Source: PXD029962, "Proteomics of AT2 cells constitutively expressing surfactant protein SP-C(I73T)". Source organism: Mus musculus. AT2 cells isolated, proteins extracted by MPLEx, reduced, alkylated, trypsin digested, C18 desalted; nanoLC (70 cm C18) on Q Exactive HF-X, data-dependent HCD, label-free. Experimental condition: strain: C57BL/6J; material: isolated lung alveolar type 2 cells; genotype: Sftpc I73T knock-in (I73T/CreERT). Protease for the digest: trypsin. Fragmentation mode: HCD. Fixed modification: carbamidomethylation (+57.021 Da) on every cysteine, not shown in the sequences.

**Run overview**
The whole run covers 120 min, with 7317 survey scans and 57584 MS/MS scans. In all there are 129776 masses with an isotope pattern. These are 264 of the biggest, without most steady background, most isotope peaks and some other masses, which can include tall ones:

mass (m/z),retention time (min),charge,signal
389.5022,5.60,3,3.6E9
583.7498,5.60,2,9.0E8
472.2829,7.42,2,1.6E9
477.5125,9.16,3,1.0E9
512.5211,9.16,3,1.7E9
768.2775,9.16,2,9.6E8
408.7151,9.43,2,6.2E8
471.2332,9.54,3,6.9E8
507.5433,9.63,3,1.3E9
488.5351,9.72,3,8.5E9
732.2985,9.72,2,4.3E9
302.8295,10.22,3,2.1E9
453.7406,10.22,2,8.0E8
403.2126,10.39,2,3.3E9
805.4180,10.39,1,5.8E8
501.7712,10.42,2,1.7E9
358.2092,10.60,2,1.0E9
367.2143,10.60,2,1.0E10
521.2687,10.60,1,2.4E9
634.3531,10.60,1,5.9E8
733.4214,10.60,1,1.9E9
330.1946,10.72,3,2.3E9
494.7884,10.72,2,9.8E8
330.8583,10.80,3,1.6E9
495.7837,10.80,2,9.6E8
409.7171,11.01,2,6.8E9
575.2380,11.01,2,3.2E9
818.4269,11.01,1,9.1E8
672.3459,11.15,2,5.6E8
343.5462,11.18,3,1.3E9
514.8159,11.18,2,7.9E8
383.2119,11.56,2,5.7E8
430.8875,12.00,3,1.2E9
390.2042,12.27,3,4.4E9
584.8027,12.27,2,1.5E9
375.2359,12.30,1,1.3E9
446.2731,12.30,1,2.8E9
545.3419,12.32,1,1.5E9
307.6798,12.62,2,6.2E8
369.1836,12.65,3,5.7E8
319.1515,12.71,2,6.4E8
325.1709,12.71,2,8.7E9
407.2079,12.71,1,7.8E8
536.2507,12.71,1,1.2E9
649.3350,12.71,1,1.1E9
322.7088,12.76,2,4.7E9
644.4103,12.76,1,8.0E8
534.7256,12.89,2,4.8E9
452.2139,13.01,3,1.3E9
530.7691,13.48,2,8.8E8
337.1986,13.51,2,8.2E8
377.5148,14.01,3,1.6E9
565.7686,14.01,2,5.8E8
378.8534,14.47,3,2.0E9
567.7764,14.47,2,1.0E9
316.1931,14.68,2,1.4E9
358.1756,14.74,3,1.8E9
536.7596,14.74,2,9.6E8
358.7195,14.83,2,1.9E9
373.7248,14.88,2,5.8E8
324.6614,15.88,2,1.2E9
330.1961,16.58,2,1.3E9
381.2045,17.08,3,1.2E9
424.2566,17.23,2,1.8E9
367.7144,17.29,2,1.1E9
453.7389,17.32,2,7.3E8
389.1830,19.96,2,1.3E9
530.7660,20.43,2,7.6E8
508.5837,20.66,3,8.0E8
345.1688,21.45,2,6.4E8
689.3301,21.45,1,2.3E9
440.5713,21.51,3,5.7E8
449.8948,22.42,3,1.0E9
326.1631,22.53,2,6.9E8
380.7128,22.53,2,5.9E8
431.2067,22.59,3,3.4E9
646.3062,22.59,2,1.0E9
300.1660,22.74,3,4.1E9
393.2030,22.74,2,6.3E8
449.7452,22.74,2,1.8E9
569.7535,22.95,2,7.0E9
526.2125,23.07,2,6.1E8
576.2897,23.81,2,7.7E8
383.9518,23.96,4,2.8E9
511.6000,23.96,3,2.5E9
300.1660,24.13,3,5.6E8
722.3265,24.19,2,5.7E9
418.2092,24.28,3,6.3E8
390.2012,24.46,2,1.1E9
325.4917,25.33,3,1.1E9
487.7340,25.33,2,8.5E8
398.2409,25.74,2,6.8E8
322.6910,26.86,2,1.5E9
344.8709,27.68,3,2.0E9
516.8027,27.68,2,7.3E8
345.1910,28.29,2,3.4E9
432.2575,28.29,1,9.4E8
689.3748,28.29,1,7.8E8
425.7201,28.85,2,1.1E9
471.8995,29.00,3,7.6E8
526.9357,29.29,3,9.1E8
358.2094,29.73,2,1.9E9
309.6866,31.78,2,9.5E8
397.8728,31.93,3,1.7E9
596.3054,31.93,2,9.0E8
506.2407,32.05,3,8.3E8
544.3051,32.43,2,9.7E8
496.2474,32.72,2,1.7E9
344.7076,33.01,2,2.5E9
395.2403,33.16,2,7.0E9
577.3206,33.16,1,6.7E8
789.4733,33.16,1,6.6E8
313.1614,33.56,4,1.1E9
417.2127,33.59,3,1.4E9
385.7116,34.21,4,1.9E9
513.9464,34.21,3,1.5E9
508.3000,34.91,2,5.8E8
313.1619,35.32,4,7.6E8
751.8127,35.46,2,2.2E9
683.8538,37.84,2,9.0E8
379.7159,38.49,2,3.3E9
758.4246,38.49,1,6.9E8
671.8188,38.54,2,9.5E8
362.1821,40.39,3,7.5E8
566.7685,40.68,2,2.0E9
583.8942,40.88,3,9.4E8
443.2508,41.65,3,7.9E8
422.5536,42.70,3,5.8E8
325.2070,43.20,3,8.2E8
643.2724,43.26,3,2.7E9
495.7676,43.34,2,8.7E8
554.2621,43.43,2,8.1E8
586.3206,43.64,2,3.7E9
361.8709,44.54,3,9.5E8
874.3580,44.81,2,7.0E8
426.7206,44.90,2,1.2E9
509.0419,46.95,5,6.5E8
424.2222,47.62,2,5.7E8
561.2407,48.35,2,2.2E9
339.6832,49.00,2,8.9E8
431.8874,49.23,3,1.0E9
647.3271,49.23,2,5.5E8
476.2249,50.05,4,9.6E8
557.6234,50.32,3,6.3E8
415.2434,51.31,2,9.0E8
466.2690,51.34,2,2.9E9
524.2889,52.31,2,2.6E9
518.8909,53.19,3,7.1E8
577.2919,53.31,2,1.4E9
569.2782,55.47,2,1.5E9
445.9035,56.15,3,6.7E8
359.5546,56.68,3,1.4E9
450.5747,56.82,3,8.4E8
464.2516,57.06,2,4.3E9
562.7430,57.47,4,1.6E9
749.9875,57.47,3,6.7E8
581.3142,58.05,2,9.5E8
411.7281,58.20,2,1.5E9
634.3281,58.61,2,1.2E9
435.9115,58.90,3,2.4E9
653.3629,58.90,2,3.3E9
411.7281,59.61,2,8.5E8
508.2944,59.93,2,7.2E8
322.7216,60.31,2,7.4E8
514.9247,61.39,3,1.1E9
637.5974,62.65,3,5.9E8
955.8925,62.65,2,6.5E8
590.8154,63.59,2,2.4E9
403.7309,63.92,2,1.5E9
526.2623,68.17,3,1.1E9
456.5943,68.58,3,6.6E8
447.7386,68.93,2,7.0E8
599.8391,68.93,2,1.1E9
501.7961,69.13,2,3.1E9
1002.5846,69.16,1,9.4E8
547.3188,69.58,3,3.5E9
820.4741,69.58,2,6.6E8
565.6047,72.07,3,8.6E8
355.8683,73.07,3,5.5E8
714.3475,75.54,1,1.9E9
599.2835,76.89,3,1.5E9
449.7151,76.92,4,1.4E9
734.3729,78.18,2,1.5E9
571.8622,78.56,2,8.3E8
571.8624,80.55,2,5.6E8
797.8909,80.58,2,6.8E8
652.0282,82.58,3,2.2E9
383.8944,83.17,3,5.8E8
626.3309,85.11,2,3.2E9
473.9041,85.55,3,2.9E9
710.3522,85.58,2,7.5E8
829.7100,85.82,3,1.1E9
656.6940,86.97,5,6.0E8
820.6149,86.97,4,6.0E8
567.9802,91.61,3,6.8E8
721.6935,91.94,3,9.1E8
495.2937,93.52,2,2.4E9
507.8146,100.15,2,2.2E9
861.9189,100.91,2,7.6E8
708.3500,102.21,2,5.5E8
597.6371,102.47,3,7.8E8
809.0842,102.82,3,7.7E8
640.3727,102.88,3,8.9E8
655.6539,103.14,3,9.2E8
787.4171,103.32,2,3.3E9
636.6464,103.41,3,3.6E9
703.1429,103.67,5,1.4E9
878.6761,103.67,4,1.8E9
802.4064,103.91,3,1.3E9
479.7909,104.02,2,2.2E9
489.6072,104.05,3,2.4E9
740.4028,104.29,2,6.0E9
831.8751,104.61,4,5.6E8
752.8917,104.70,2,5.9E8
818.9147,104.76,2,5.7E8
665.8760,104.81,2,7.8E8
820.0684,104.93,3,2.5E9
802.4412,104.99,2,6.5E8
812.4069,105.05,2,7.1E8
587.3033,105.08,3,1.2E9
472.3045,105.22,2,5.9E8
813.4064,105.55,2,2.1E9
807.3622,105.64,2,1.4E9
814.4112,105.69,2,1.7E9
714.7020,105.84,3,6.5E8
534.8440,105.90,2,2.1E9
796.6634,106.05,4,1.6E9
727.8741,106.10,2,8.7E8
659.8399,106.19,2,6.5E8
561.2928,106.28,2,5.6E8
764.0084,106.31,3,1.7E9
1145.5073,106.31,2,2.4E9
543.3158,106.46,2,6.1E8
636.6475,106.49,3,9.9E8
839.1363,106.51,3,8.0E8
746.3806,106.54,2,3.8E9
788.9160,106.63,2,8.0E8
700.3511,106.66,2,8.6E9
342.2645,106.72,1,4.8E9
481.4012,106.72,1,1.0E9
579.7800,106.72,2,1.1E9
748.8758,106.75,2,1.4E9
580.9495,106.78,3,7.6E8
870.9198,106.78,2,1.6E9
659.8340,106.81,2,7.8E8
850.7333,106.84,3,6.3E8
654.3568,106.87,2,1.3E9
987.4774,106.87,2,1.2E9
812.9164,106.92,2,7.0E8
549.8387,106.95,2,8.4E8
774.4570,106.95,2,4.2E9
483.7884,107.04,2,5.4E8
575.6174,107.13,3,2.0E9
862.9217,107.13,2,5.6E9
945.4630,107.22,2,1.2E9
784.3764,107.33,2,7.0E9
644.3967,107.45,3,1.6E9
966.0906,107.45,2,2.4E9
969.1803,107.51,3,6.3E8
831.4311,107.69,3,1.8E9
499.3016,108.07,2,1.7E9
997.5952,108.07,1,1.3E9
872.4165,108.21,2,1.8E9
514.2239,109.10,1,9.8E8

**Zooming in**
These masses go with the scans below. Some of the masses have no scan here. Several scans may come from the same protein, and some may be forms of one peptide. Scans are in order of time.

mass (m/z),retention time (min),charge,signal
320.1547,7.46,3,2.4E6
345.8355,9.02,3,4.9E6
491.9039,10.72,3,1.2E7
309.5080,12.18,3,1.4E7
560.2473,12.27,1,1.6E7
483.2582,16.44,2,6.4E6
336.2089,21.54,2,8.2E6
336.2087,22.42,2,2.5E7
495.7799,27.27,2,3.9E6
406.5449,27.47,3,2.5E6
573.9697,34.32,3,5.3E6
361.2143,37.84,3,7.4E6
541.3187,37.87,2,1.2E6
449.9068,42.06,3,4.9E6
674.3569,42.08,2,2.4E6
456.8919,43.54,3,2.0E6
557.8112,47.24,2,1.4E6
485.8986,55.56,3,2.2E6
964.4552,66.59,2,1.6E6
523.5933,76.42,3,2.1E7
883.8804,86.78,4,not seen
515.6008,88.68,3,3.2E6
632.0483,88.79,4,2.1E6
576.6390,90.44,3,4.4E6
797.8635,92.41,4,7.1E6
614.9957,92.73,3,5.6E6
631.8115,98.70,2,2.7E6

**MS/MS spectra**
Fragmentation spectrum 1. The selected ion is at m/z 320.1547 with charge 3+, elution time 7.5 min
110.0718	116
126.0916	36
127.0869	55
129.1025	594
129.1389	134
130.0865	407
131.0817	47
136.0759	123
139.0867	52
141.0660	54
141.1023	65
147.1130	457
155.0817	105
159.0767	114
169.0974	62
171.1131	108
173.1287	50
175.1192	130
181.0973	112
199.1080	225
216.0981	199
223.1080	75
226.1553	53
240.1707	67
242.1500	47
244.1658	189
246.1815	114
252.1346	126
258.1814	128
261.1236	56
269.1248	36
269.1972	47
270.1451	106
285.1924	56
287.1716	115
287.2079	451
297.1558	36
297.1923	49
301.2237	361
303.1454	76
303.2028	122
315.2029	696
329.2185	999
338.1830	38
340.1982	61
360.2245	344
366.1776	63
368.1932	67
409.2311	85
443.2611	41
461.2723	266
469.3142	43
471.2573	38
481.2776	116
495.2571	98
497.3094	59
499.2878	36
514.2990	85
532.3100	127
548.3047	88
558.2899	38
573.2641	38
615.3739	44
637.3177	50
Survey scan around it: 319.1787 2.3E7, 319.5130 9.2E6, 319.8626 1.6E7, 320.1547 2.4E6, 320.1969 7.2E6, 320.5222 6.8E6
Candidate: ASYNNPHR
Probability correct: 90%
Other candidates: none
Peaks accounted for: 175.1192 [y1]; 409.2311 [y3]; 637.3177 [y5]; 159.0767 [b2]; 141.0660 [b2-H2O]; 131.0817 [a2]; 110.0718 [immonium H]; 136.0759 [immonium Y]

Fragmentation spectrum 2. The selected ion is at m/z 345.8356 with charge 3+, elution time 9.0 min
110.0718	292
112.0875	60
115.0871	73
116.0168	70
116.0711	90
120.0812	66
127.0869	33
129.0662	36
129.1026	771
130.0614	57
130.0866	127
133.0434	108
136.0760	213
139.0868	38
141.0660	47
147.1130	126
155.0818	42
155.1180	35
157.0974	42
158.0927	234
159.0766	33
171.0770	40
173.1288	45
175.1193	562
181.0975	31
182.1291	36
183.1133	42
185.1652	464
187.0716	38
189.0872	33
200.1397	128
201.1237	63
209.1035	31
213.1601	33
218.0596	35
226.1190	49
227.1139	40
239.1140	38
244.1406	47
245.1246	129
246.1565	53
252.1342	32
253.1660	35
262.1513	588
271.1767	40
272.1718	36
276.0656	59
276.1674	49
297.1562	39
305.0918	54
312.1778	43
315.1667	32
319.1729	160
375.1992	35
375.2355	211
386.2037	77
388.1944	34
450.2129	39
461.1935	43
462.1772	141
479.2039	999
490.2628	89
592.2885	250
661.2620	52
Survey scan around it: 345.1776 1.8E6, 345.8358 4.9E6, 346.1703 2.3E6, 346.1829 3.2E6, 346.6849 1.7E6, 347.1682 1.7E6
Candidate: AKADCDISR
Probability correct: 99%
Other candidates: none
Peaks accounted for: 175.1193 [y1]; 262.1513 [y2]; 375.2355 [y3]; 490.2628 [y4]; 200.1397 [b2]; 271.1767 [b3]; 386.2037 [b4]; 661.2620 [b6]; 158.0927 [y1-NH3]; 244.1406 [y2-H2O]; 245.1246 [y2-NH3]; 182.1291 [b2-H2O]; 183.1133 [b2-NH3]; 253.1660 [b3-H2O]; 127.0869 [b3-H2O^2]; 315.1667 [internal-KAD]; 112.0875 [immonium R-NH3]; 133.0434 [immonium C(cam)]

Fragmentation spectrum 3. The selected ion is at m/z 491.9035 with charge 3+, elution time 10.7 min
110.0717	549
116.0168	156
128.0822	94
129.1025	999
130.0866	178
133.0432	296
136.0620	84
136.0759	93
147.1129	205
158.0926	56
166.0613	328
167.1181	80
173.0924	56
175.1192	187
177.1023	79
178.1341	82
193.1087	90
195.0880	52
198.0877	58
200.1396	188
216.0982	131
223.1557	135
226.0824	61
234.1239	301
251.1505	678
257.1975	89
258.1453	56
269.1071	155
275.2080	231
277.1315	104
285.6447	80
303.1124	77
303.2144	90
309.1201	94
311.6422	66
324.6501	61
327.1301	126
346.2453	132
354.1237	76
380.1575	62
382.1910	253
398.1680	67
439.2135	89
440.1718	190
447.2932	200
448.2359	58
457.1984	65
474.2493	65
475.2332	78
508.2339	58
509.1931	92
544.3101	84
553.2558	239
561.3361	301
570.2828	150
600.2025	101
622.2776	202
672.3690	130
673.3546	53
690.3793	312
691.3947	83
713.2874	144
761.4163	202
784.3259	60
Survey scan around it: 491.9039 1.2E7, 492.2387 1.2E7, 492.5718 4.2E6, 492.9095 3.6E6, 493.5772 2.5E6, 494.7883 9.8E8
Candidate: IHMGNCAENTAKK
Probability correct: 99%
Other candidates: none
Peaks accounted for: 147.1129 [y1]; 275.2080 [y2]; 346.2453 [y3]; 447.2932 [y4]; 561.3361 [y5]; 690.3793 [y6]; 761.4163 [y7]; 251.1505 [b2]; 382.1910 [b3]; 439.2135 [b4]; 553.2558 [b5]; 277.1315 [b5^2]; 713.2874 [b6]; 784.3259 [b7]; 129.1025 [y1-H2O]; 130.0866 [y1-NH3]; 257.1975 [y2-H2O]; 544.3101 [y5-NH3]; 672.3690 [y6-H2O]; 673.3546 [y6-NH3]; 223.1557 [a2]; 173.0924 [internal-TA]; 198.0877 [internal-NT-H2O]; 200.1396 [internal-AK]; 216.0982 [internal-NT]; 269.1071 [internal-HM]; 303.1124 [internal-MGN]; 440.1718 [internal-HMGN]; 110.0717 [immonium H]; 133.0432 [immonium C(cam)]

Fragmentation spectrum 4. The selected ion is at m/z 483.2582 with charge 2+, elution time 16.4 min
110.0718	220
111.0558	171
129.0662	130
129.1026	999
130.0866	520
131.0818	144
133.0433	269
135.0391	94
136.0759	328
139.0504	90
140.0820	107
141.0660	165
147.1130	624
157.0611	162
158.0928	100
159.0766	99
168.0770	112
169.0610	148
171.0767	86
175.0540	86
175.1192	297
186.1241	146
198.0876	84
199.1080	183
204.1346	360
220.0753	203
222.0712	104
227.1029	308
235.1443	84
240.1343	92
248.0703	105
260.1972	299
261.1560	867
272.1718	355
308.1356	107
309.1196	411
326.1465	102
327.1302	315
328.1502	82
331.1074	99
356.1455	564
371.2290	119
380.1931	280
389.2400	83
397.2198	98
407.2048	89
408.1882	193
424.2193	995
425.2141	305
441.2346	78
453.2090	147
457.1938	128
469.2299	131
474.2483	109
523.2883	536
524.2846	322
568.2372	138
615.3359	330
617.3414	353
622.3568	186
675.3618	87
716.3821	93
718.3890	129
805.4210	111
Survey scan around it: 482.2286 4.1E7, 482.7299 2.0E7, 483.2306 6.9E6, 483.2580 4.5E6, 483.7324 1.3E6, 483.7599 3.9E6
Candidate: QGGTVVYGGK
Probability correct: 99%
Other candidates: none
Peaks accounted for: 147.1130 [y1]; 204.1346 [y2]; 261.1560 [y3]; 424.2193 [y4]; 523.2883 [y5]; 622.3568 [y6]; 129.1026 [y1-H2O]; 130.0866 [y1-NH3]; 186.1241 [y2-H2O]; 168.0770 [b2-H2O]; 169.0610 [b2-NH3]; 326.1465 [b4-H2O]; 327.1302 [b4-NH3]; 425.2141 [b5-H2O]; 524.2846 [b6-H2O]; 158.0928 [a2]; 474.2483 [parent-H2O^2]; 136.0759 [immonium Y]

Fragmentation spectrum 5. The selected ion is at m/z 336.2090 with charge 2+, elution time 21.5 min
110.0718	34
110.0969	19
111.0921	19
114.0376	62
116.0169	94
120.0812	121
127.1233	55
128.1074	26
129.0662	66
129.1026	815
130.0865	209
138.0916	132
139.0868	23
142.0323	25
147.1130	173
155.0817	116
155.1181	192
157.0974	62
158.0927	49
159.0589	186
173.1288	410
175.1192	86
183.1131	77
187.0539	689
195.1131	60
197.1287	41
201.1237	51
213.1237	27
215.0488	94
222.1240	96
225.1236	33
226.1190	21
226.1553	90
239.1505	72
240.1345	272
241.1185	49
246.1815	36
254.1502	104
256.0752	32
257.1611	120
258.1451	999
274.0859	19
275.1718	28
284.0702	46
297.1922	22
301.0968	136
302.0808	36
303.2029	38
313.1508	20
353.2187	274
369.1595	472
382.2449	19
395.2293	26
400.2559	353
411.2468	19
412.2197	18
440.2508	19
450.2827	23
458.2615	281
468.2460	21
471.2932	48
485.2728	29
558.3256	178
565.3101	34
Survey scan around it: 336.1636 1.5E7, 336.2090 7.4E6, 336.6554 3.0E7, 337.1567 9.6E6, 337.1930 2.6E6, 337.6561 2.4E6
Candidate: ISAPGVK
Probability correct: 99%
Other candidates: none
Peaks accounted for: 147.1130 [y1]; 246.1815 [y2]; 303.2029 [y3]; 400.2559 [y4]; 471.2932 [y5]; 558.3256 [y6]; 201.1237 [b2]; 129.1026 [y1-H2O]; 130.0865 [y1-NH3]; 382.2449 [y4-H2O]; 183.1131 [b2-H2O]; 254.1502 [b3-H2O]; 173.1288 [a2]; 226.1190 [internal-APG]; 313.1508 [internal-SAPG]

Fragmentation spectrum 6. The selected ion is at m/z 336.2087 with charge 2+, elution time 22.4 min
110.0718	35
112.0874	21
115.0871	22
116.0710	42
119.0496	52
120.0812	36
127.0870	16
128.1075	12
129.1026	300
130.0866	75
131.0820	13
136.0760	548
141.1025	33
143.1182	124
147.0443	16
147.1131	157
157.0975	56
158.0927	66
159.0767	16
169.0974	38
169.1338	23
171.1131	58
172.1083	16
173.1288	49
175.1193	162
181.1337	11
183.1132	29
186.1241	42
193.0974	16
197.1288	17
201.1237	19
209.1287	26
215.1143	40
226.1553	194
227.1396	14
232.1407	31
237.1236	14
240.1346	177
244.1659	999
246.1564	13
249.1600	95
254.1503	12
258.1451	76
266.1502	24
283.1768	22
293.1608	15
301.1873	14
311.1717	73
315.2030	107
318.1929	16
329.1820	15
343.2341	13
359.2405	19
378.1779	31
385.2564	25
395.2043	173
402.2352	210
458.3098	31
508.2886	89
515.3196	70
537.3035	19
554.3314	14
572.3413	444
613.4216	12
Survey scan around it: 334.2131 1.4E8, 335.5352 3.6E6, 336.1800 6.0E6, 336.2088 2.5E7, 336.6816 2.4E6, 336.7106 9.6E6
Candidate: VGISAPK
Probability correct: 99%
Other candidates: none
Peaks accounted for: 147.1131 [y1]; 244.1659 [y2]; 315.2030 [y3]; 402.2352 [y4]; 515.3196 [y5]; 572.3413 [y6]; 157.0975 [b2]; 130.0866 [y1-NH3]; 226.1553 [y2-H2O]; 227.1396 [y2-NH3]; 249.1600 [y5-H2O^2]; 554.3314 [y6-H2O]; 129.1026 [a2]; 131.0820 [internal-SA-CO]; 141.1025 [internal-AP-CO]; 143.1182 [internal-GI-CO]; 159.0767 [internal-SA]; 169.0974 [internal-AP]; 171.1131 [internal-GI]; 173.1288 [internal-IS-CO]; 183.1132 [internal-IS-H2O]; 201.1237 [internal-IS]; 240.1346 [internal-GIS-H2O]; 258.1451 [internal-GIS]; 329.1820 [internal-GISA]

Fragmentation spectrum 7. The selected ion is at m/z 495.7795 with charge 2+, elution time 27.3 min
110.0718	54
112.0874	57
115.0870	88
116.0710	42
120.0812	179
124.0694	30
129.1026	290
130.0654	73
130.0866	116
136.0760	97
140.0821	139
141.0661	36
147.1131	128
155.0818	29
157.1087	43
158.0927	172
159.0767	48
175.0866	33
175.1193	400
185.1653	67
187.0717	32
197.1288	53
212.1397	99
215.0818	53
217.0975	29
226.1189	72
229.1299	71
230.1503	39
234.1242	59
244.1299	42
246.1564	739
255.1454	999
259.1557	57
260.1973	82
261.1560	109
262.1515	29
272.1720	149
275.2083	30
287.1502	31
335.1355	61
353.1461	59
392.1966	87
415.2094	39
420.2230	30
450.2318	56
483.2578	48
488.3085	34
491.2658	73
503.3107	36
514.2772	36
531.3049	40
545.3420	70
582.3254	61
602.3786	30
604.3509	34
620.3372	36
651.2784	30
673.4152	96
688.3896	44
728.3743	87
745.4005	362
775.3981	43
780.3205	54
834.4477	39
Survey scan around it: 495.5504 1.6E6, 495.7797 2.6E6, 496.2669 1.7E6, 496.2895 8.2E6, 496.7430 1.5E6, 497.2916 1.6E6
Candidate: RFQVVDAR
Probability correct: 98%
Other candidates: none
Peaks accounted for: 175.1193 [y1]; 246.1564 [y2]; 834.4477 [y7]; 531.3049 [b4]; 745.4005 [b6]; 157.1087 [y1-H2O]; 158.0927 [y1-NH3]; 229.1299 [y2-NH3]; 287.1502 [b2-NH3]; 415.2094 [b3-NH3]; 514.2772 [b4-NH3]; 728.3743 [b6-NH3]; 503.3107 [a4]; 112.0874 [immonium R-NH3]; 120.0812 [immonium F]

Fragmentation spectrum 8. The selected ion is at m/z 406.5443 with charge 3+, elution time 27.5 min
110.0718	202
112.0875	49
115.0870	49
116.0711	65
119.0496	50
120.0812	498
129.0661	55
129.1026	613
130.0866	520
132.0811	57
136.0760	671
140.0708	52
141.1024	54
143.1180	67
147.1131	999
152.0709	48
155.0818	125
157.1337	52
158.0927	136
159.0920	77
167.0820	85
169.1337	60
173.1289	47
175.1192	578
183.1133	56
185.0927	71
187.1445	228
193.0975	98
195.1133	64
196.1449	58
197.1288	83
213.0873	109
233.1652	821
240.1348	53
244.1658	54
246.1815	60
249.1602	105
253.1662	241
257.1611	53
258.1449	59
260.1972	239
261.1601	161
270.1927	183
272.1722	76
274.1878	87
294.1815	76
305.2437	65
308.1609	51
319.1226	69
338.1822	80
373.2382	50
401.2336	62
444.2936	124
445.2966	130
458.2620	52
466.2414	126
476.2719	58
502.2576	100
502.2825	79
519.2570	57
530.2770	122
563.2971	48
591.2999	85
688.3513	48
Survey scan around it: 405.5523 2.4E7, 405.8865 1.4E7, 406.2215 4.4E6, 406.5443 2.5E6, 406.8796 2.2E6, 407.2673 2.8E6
Candidate: IRMEPDETVK
Probability correct: 95%
Other candidates: none
Peaks accounted for: 147.1131 [y1]; 246.1815 [y2]; 476.2719 [y4]; 591.2999 [y5]; 688.3513 [y6]; 270.1927 [b2]; 401.2336 [b3]; 530.2770 [b4]; 129.1026 [y1-H2O]; 130.0866 [y1-NH3]; 458.2620 [y4-H2O]; 253.1662 [b2-NH3]; 373.2382 [a3]; 502.2825 [a4]; 112.0875 [immonium R-NH3]

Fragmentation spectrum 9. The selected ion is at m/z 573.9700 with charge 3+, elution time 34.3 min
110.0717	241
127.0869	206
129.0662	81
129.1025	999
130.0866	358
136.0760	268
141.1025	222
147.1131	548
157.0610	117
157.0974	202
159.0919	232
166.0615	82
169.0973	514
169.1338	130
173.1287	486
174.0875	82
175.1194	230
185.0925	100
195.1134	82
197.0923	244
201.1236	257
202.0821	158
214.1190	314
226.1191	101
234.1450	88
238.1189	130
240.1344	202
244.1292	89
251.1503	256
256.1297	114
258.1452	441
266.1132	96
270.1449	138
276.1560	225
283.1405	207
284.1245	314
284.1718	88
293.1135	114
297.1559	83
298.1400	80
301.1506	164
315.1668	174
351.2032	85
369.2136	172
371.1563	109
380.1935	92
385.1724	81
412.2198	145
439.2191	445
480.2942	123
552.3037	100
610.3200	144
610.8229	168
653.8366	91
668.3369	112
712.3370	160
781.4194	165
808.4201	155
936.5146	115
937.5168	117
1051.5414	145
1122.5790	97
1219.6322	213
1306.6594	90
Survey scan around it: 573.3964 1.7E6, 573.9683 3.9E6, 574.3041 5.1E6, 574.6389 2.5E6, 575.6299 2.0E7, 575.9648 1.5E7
Candidate: VNSLSPADKQQIYEK
Probability correct: 99%
Other candidates: none
Peaks accounted for: 147.1131 [y1]; 276.1560 [y2]; 439.2191 [y3]; 552.3037 [y4]; 808.4201 [y6]; 936.5146 [y7]; 1051.5414 [y8]; 1122.5790 [y9]; 1219.6322 [y10]; 610.3200 [y10^2]; 1306.6594 [y11]; 653.8366 [y11^2]; 214.1190 [b2]; 301.1506 [b3]; 129.1025 [y1-H2O]; 130.0866 [y1-NH3]; 258.1452 [y2-H2O]; 197.0923 [b2-NH3]; 283.1405 [b3-H2O]; 284.1245 [b3-NH3]; 238.1189 [internal-SPA-H2O]; 256.1297 [internal-SPA]; 297.1559 [internal-NSL-H2O]; 315.1668 [internal-NSL]; 369.2136 [internal-LSPA]; 371.1563 [internal-SPAD]; 412.2198 [internal-PADK]; 668.3369 [internal-PADKQQ]; 136.0760 [immonium Y]; 610.8229 [y10^2+i]; 937.5168 [y7+i]

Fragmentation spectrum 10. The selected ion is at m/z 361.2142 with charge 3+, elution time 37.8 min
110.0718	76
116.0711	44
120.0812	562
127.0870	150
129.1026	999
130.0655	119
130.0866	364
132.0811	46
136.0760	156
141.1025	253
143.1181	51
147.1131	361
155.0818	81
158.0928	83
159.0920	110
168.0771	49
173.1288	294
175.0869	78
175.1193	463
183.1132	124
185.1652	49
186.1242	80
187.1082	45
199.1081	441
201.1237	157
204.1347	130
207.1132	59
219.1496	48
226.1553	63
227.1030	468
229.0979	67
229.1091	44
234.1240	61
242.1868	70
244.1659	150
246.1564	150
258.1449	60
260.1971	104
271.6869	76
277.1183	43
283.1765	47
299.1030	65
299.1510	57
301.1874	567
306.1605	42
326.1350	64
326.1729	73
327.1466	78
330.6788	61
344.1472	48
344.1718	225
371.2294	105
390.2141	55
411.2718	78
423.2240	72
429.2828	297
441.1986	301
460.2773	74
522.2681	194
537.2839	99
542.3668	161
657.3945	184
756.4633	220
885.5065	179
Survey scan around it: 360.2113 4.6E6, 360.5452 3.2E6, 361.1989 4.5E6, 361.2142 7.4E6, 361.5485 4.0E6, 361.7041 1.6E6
Candidate: VPEVDIKGPK
Probability correct: 99%
Other candidates: none
Peaks accounted for: 147.1131 [y1]; 244.1659 [y2]; 301.1874 [y3]; 429.2828 [y4]; 542.3668 [y5]; 271.6869 [y5^2]; 657.3945 [y6]; 756.4633 [y7]; 885.5065 [y8]; 326.1729 [b3]; 129.1026 [y1-H2O]; 130.0866 [y1-NH3]; 226.1553 [y2-H2O]; 283.1765 [y3-H2O]; 411.2718 [y4-H2O]; 326.1350 [internal-EVD-H2O]; 344.1472 [internal-EVD]; 441.1986 [internal-PEVD]

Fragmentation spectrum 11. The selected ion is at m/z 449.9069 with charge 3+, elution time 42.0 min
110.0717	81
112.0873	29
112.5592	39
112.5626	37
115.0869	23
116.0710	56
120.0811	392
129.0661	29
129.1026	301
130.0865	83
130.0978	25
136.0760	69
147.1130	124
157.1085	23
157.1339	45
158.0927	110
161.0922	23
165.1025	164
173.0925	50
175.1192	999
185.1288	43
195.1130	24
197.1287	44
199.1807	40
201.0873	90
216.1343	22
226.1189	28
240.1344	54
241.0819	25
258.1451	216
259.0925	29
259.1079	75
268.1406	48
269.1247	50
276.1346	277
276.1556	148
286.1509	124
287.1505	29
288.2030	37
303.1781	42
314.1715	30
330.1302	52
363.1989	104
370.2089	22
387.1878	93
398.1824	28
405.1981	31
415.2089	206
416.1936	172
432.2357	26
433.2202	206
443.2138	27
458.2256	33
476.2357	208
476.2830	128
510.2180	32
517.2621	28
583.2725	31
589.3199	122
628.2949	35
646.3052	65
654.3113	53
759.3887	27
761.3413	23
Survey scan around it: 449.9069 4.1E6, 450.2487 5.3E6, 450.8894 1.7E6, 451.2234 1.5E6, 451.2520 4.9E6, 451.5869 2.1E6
Candidate: TSKAEELLAEEK
Probability correct: 99%
Other candidates: none
Peaks accounted for: 147.1130 [y1]; 276.1556 [y2]; 405.1981 [y3]; 476.2357 [y4]; 589.3199 [y5]; 517.2621 [b5]; 646.3052 [b6]; 759.3887 [b7]; 129.1026 [y1-H2O]; 130.0865 [y1-NH3]; 258.1451 [y2-H2O]; 387.1878 [y3-H2O]; 458.2256 [y4-H2O]; 370.2089 [b4-H2O]; 628.2949 [b6-H2O]; 161.0922 [a2]; 314.1715 [internal-LAE]; 330.1302 [internal-AEE]; 443.2138 [internal-AEEL]

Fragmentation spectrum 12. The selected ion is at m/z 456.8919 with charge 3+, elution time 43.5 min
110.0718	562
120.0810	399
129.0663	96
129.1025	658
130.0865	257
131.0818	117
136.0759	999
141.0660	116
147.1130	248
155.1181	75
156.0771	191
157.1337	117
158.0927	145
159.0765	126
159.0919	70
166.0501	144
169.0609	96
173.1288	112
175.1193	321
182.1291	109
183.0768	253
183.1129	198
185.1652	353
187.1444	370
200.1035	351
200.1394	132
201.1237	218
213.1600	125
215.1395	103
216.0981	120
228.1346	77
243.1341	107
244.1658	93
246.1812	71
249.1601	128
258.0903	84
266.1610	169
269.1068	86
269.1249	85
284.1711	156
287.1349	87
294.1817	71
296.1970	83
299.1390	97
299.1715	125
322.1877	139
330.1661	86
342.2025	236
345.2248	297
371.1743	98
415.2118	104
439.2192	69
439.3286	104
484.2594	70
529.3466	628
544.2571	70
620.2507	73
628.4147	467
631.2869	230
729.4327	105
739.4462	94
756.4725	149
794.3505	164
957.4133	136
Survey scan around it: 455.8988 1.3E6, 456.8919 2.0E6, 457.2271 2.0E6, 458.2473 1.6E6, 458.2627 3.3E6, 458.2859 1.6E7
Candidate: AQVIYYSEMHK
Probability correct: 99%
Other candidates: none
Peaks accounted for: 147.1130 [y1]; 284.1711 [y2]; 415.2118 [y3]; 544.2571 [y4]; 631.2869 [y5]; 794.3505 [y6]; 957.4133 [y7]; 200.1035 [b2]; 299.1715 [b3]; 129.1025 [y1-H2O]; 130.0865 [y1-NH3]; 266.1610 [y2-H2O]; 183.0768 [b2-NH3]; 110.0718 [immonium H]; 136.0759 [immonium Y]

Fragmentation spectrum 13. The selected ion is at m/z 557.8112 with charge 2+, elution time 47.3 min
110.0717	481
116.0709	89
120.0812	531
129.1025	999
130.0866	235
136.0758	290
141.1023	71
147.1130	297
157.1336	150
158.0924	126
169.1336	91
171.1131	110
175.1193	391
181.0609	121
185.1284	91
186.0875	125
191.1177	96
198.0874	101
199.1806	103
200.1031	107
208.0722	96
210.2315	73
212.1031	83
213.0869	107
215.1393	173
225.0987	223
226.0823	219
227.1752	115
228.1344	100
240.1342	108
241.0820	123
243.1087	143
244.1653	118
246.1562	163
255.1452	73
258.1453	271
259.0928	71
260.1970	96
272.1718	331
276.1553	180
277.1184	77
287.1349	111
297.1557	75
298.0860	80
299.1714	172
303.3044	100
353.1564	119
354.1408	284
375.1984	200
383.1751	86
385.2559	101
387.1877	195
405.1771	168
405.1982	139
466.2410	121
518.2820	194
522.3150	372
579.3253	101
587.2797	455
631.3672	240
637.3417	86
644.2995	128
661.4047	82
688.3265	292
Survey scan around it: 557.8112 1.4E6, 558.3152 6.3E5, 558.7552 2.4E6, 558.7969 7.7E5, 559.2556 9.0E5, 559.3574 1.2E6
Candidate: QNQILLEEK
Probability correct: 99%
Other candidates: none
Peaks accounted for: 147.1130 [y1]; 276.1553 [y2]; 405.1982 [y3]; 518.2820 [y4]; 631.3672 [y5]; 243.1087 [b2]; 129.1025 [y1-H2O]; 130.0866 [y1-NH3]; 258.1453 [y2-H2O]; 387.1877 [y3-H2O]; 225.0987 [b2-H2O]; 226.0823 [b2-NH3]; 353.1564 [b3-H2O]; 354.1408 [b3-NH3]; 466.2410 [b4-H2O]; 579.3253 [b5-H2O]

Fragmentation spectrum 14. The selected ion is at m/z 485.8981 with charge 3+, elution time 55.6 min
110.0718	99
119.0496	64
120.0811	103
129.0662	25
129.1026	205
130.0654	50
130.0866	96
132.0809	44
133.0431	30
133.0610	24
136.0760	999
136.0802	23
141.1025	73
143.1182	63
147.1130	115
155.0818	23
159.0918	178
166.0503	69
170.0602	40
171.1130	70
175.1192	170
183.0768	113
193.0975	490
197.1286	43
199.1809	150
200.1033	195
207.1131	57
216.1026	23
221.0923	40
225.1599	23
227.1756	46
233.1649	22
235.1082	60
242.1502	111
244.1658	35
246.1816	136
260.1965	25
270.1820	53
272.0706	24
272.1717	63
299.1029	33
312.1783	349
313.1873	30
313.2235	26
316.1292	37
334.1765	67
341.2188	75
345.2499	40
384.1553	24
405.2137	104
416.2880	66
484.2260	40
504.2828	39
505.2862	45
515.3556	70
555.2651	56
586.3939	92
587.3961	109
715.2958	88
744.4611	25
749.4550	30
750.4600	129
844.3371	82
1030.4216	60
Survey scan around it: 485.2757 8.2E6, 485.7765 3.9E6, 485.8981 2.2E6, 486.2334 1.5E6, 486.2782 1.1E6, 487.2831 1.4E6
Candidate: AQIIWECAGDHR
Probability correct: 99%
Other candidates: none
Peaks accounted for: 175.1192 [y1]; 312.1783 [y2]; 484.2260 [y4]; 555.2651 [y5]; 715.2958 [y6]; 844.3371 [y7]; 1030.4216 [y8]; 200.1033 [b2]; 313.1873 [b3]; 183.0768 [b2-NH3]; 110.0718 [immonium H]; 133.0431 [immonium C(cam)]; 159.0918 [immonium W]

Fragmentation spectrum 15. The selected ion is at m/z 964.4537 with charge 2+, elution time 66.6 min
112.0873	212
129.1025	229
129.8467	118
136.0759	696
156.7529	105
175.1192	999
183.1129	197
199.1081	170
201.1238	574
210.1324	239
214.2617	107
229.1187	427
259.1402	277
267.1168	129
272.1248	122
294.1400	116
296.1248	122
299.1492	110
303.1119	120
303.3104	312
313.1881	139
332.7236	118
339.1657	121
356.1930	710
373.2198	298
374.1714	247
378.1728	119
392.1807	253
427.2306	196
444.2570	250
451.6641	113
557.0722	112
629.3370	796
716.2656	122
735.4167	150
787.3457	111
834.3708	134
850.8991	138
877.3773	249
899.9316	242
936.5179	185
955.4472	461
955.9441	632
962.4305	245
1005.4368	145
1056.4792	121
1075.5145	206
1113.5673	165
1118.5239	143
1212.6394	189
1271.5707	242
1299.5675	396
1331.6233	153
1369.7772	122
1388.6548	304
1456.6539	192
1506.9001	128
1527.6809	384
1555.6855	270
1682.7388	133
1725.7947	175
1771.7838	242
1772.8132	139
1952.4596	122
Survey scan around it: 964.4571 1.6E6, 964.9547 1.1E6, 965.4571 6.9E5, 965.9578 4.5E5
Candidate: unassigned

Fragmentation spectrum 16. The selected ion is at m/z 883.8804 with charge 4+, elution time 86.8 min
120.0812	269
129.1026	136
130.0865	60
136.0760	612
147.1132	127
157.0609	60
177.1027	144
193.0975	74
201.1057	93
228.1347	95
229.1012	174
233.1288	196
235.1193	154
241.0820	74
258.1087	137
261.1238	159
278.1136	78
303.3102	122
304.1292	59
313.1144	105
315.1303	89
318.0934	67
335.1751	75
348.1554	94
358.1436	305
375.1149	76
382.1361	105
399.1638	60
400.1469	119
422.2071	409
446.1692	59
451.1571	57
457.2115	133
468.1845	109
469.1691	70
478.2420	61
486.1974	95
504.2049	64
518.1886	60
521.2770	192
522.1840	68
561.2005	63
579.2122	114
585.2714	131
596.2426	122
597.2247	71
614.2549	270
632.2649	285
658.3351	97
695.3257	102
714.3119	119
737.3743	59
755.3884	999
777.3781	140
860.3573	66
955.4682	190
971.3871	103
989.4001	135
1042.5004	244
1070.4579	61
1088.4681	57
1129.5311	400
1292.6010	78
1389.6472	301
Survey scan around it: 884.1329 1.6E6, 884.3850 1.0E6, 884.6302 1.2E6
Candidate: QGSGSSQPMEVQEGYGFGSDDPYSSAEPHVSGMK
Probability correct: 90%
Other candidates: none
Peaks accounted for: 147.1132 [y1]; 335.1751 [y3]; 422.2071 [y4]; 521.2770 [y5]; 658.3351 [y6]; 755.3884 [y7]; 955.4682 [y9]; 478.2420 [y9^2]; 1042.5004 [y10]; 1129.5311 [y11]; 1292.6010 [y12]; 1389.6472 [y13]; 695.3257 [y13^2]; 504.2049 [b6]; 632.2649 [b7]; 860.3573 [b9]; 989.4001 [b10]; 1088.4681 [b11]; 129.1026 [y1-H2O]; 130.0865 [y1-NH3]; 261.1238 [y2-NH3]; 737.3743 [y7-H2O]; 313.1144 [b4-NH3]; 399.1638 [b5-H2O]; 400.1469 [b5-NH3]; 486.1974 [b6-H2O]; 614.2549 [b7-H2O]; 971.3871 [b10-H2O]; 1070.4579 [b11-H2O]; 201.1057 [internal-PM-CO]; 228.1347 [internal-VQ]; 229.1012 [internal-PM]; 235.1193 [internal-PH]; 258.1087 [internal-QE]; 278.1136 [internal-GYG]; 315.1303 [internal-QEG]; 318.0934 [internal-SDD]; 348.1554 [internal-PYS]; 358.1436 [internal-PME]; 375.1149 [internal-GSDD]; 457.2115 [internal-PMEV]; 585.2714 [internal-PMEVQ]; 714.3119 [internal-PMEVQE]; 120.0812 [immonium F]; 136.0760 [immonium Y]

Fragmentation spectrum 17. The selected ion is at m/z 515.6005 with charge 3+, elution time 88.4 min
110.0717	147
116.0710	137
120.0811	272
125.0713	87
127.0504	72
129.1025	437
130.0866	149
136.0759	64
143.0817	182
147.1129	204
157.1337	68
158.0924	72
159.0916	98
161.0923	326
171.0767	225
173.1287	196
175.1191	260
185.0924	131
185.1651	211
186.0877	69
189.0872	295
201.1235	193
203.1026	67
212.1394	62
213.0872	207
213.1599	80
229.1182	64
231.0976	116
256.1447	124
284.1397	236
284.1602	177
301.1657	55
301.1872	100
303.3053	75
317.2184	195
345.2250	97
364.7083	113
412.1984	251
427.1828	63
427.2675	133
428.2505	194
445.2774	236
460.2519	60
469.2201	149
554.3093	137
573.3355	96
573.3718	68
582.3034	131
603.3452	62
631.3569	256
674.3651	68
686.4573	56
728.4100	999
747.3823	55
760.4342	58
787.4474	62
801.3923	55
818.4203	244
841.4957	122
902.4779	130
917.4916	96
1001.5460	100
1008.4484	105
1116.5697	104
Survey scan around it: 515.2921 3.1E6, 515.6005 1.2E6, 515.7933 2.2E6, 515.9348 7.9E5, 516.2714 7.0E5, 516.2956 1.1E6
Candidate: ISMPDVDLNMKGPK
Probability correct: 99%
Other candidates: none
Peaks accounted for: 147.1129 [y1]; 301.1872 [y3]; 674.3651 [y6]; 787.4474 [y7]; 902.4779 [y8]; 1001.5460 [y9]; 1116.5697 [y10]; 201.1235 [b2]; 129.1025 [y1-H2O]; 130.0866 [y1-NH3]; 284.1602 [y3-NH3]; 173.1287 [a2]
Probable second peptide in the scan: LVNMLDAVR/2 at m/z 515.79, with 175.1191 [y1]; 213.1599 [b2]; 345.2250 [y3]; 460.2519 [y4]; 573.3355 [y5]; 818.4203 [y7]; 917.4916 [y8]

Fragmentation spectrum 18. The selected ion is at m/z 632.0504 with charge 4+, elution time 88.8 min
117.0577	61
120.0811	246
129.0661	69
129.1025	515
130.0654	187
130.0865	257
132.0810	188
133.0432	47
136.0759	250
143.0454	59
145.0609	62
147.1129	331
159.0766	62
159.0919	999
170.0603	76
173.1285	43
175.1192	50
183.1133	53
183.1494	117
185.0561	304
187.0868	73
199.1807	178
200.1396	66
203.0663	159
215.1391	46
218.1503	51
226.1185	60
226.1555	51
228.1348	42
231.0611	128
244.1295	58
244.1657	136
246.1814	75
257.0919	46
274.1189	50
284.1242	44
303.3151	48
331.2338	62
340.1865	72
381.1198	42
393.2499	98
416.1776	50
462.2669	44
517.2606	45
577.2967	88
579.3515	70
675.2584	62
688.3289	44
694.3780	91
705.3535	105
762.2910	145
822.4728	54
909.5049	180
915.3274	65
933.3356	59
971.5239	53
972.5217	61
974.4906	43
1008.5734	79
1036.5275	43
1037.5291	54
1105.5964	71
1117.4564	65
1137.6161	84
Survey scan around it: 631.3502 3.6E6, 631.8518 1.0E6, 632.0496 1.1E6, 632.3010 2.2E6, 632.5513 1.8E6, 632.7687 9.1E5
Candidate: DDWSGSDGKDDPIEVSKDSVFVK
Probability correct: 90%
Other candidates: none
Peaks accounted for: 147.1129 [y1]; 246.1814 [y2]; 393.2499 [y3]; 579.3515 [y5]; 694.3780 [y6]; 822.4728 [y7]; 909.5049 [y8]; 1008.5734 [y9]; 1137.6161 [y10]; 231.0611 [b2]; 129.1025 [y1-H2O]; 130.0865 [y1-NH3]; 974.4906 [y18-NH3^2]; 203.0663 [a2]; 145.0609 [internal-SG]; 244.1295 [internal-KD]; 274.1189 [internal-WS]; 340.1865 [internal-PIE]; 416.1776 [internal-DGKD]; 120.0811 [immonium F]; 159.0919 [immonium W]

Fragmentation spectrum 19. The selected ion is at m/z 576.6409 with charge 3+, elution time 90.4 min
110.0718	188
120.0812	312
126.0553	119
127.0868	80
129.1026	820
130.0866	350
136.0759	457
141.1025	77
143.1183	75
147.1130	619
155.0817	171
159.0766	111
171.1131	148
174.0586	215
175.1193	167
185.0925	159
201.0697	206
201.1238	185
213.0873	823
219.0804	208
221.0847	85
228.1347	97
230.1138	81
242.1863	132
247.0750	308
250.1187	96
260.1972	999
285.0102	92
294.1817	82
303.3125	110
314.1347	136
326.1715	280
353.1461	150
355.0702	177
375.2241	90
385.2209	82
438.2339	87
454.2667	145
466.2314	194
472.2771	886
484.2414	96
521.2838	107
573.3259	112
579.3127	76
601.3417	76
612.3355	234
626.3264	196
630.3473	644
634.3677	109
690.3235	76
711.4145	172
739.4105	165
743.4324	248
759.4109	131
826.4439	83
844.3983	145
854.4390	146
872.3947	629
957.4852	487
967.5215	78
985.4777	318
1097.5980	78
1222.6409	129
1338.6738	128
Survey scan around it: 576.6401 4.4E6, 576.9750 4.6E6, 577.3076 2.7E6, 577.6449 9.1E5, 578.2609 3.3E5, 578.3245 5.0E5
Candidate: MDIDRSPGLLGTPDLK
Probability correct: 99%
Other candidates: none
Peaks accounted for: 147.1130 [y1]; 260.1972 [y2]; 375.2241 [y3]; 472.2771 [y4]; 573.3259 [y5]; 630.3473 [y6]; 743.4324 [y7]; 247.0750 [b2]; 872.3947 [b8]; 985.4777 [b9]; 129.1026 [y1-H2O]; 130.0866 [y1-NH3]; 242.1863 [y2-H2O]; 454.2667 [y4-H2O]; 612.3355 [y6-H2O]; 484.2414 [b9-H2O^2]; 219.0804 [a2]; 844.3983 [a8]; 957.4852 [a9]; 127.0868 [internal-PG-CO]; 143.1183 [internal-GL-CO]; 155.0817 [internal-PG]; 159.0766 [internal-GT]; 171.1131 [internal-GL]; 185.0925 [internal-SP]; 213.0873 [internal-PD]; 314.1347 [internal-TPD]; 326.1715 [internal-PDL]; 385.2209 [internal-IDR]

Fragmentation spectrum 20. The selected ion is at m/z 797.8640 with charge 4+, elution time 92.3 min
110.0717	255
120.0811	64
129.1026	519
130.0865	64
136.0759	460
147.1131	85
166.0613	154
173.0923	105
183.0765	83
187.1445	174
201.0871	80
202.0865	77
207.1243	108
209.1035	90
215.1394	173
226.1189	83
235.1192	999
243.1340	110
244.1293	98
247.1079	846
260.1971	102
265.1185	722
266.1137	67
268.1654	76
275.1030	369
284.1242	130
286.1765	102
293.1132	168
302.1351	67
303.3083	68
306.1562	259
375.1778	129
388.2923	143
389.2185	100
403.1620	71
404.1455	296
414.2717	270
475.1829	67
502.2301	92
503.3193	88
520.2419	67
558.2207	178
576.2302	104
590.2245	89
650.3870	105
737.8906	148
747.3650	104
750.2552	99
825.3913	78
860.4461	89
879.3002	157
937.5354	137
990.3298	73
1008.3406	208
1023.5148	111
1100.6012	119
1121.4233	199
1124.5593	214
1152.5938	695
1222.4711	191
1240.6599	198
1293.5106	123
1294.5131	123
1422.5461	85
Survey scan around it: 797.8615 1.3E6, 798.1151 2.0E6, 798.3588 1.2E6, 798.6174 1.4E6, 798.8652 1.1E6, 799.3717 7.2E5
Candidate: not identified

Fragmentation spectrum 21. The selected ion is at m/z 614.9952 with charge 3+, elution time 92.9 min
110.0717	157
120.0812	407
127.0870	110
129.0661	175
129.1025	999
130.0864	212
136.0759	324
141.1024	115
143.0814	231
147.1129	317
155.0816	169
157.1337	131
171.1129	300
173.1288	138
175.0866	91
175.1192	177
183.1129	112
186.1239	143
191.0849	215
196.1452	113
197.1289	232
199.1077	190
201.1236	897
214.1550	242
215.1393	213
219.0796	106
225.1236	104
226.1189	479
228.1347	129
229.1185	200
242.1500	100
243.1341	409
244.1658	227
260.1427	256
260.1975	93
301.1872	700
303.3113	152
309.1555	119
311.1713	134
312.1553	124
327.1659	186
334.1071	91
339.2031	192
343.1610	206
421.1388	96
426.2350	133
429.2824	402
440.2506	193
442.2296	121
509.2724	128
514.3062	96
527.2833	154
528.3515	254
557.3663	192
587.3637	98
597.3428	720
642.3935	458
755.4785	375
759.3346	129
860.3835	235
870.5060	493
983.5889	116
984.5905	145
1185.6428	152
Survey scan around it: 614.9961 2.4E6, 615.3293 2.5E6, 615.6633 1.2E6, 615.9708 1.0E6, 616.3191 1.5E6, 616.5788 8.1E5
Candidate: TPQISMSDIDLNVKGPK
Probability correct: 99%
Other candidates: none
Peaks accounted for: 147.1129 [y1]; 244.1658 [y2]; 301.1872 [y3]; 429.2824 [y4]; 528.3515 [y5]; 642.3935 [y6]; 755.4785 [y7]; 870.5060 [y8]; 983.5889 [y9]; 1185.6428 [y11]; 199.1077 [b2]; 327.1659 [b3]; 440.2506 [b4]; 527.2833 [b5]; 860.3835 [b8]; 129.1025 [y1-H2O]; 130.0864 [y1-NH3]; 309.1555 [b3-H2O]; 509.2724 [b5-H2O]; 171.1129 [a2]; 334.1071 [internal-MSD]; 339.2031 [internal-PQI]; 343.1610 [internal-DLN]; 421.1388 [internal-SMSD]; 426.2350 [internal-PQIS]; 442.2296 [internal-DLNV]

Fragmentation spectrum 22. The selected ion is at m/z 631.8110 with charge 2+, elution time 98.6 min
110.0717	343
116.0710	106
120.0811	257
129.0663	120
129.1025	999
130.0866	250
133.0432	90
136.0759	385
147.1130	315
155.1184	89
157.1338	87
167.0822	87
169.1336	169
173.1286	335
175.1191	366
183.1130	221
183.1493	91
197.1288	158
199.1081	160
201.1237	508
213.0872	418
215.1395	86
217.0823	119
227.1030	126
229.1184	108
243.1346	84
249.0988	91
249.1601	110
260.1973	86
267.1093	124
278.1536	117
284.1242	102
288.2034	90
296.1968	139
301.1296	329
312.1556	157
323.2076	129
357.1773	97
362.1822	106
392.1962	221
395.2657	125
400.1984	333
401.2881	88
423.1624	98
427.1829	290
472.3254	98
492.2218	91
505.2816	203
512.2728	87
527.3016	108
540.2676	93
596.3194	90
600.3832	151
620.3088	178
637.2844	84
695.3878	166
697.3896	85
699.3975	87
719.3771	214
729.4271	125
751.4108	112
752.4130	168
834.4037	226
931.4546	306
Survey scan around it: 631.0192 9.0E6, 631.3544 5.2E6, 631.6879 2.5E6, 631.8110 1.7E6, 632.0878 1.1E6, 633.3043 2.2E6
Relative to scan 17, this peptide measures about 282.17 Da lighter. The peaks in common include that scan's b2 and y1. Moved by the same mass: scan 17's y6 to 392.1962 (y3 here), y7 to 505.2816 (y4 here), y8 to 620.3088 (y5 here), y9 to 719.3771 (y6 here), y10 to 834.4037 (y7 here).
Candidate: ISMPDVDLNMK
Probability correct: 99%
Other candidates: none
Peaks accounted for: 147.1130 [y1]; 278.1536 [y2]; 392.1962 [y3]; 505.2816 [y4]; 620.3088 [y5]; 719.3771 [y6]; 834.4037 [y7]; 931.4546 [y8]; 201.1237 [b2]; 129.1025 [y1-H2O]; 130.0866 [y1-NH3]; 183.1130 [b2-H2O]; 173.1286 [a2]; 312.1556 [internal-PDV]; 427.1829 [internal-PDVD]; 540.2676 [internal-PDVDL]
Probable second peptide in the scan: YHVPVVVVPEGSTSDTQEQAILR/4 at m/z 631.83, with 175.1191 [y1]; 288.2034 [y2]; 301.1296 [b2]; 400.1984 [b3]; 401.2881 [y3]; 472.3254 [y4]; 596.3194 [b5]; 600.3832 [y5]; 695.3878 [b6]; 729.4271 [y6]

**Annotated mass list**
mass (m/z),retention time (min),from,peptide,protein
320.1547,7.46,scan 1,ASYNNPHR,Rad23a
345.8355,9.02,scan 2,AKADCDISR,Mprip
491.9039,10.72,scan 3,IHMGNCAENTAKK,Acat1
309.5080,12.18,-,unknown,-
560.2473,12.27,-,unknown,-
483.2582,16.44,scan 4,QGGTVVYGGK,Aldh7a1
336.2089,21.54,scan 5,ISAPGVK,Ahnak
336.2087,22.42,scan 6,VGISAPK,Ahnak
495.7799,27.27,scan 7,RFQVVDAR,Mpst
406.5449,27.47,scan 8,IRMEPDETVK,Rad23a
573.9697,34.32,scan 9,VNSLSPADKQQIYEK,Pitrm1
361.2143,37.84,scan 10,VPEVDIKGPK,Ahnak
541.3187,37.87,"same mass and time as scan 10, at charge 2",VPEVDIKGPK,Ahnak
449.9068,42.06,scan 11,TSKAEELLAEEK,Dnm1l
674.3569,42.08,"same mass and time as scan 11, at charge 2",TSKAEELLAEEK,Dnm1l
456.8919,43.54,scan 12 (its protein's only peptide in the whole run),AQVIYYSEMHK,Bin3 (rests on one peptide)
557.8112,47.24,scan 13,QNQILLEEK,Sclt1
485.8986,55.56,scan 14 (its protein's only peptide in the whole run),AQIIWECAGDHR,Avpi1 (rests on one peptide)
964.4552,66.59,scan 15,unknown,-
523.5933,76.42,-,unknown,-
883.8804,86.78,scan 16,QGSGSSQPMEVQEGYGFGSDDPYSSAEPHVSGMK,Trim28
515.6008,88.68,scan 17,ISMPDVDLNMKGPK,Ahnak
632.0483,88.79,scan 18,DDWSGSDGKDDPIEVSKDSVFVK,Nup133
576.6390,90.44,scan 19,MDIDRSPGLLGTPDLK,Mprip
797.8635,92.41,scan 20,unknown,-
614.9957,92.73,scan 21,TPQISMSDIDLNVKGPK,Ahnak
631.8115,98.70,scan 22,ISMPDVDLNMK,Ahnak

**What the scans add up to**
- Scans 1 and 8: 2 peptides of UV excision repair protein RAD23 homolog A (Rad23a, P54726). These scans cover residues 17-26 and 186-193 of its 363 residues.
- Scans 2 and 19: 2 peptides of Myosin phosphatase Rho-interacting protein (Mprip, P97434). These scans cover residues 612-627 and 952-960 of its 1024 residues.
- Scans 5, 6, 10, 17, 21 and 22: 6 peptides of AHNAK nucleoprotein (Ahnak, E9Q616). These scans cover residues 1194-1207, 2596-2605, 4294-4310, 4708-4714 and 5021-5027 of its 5656 residues.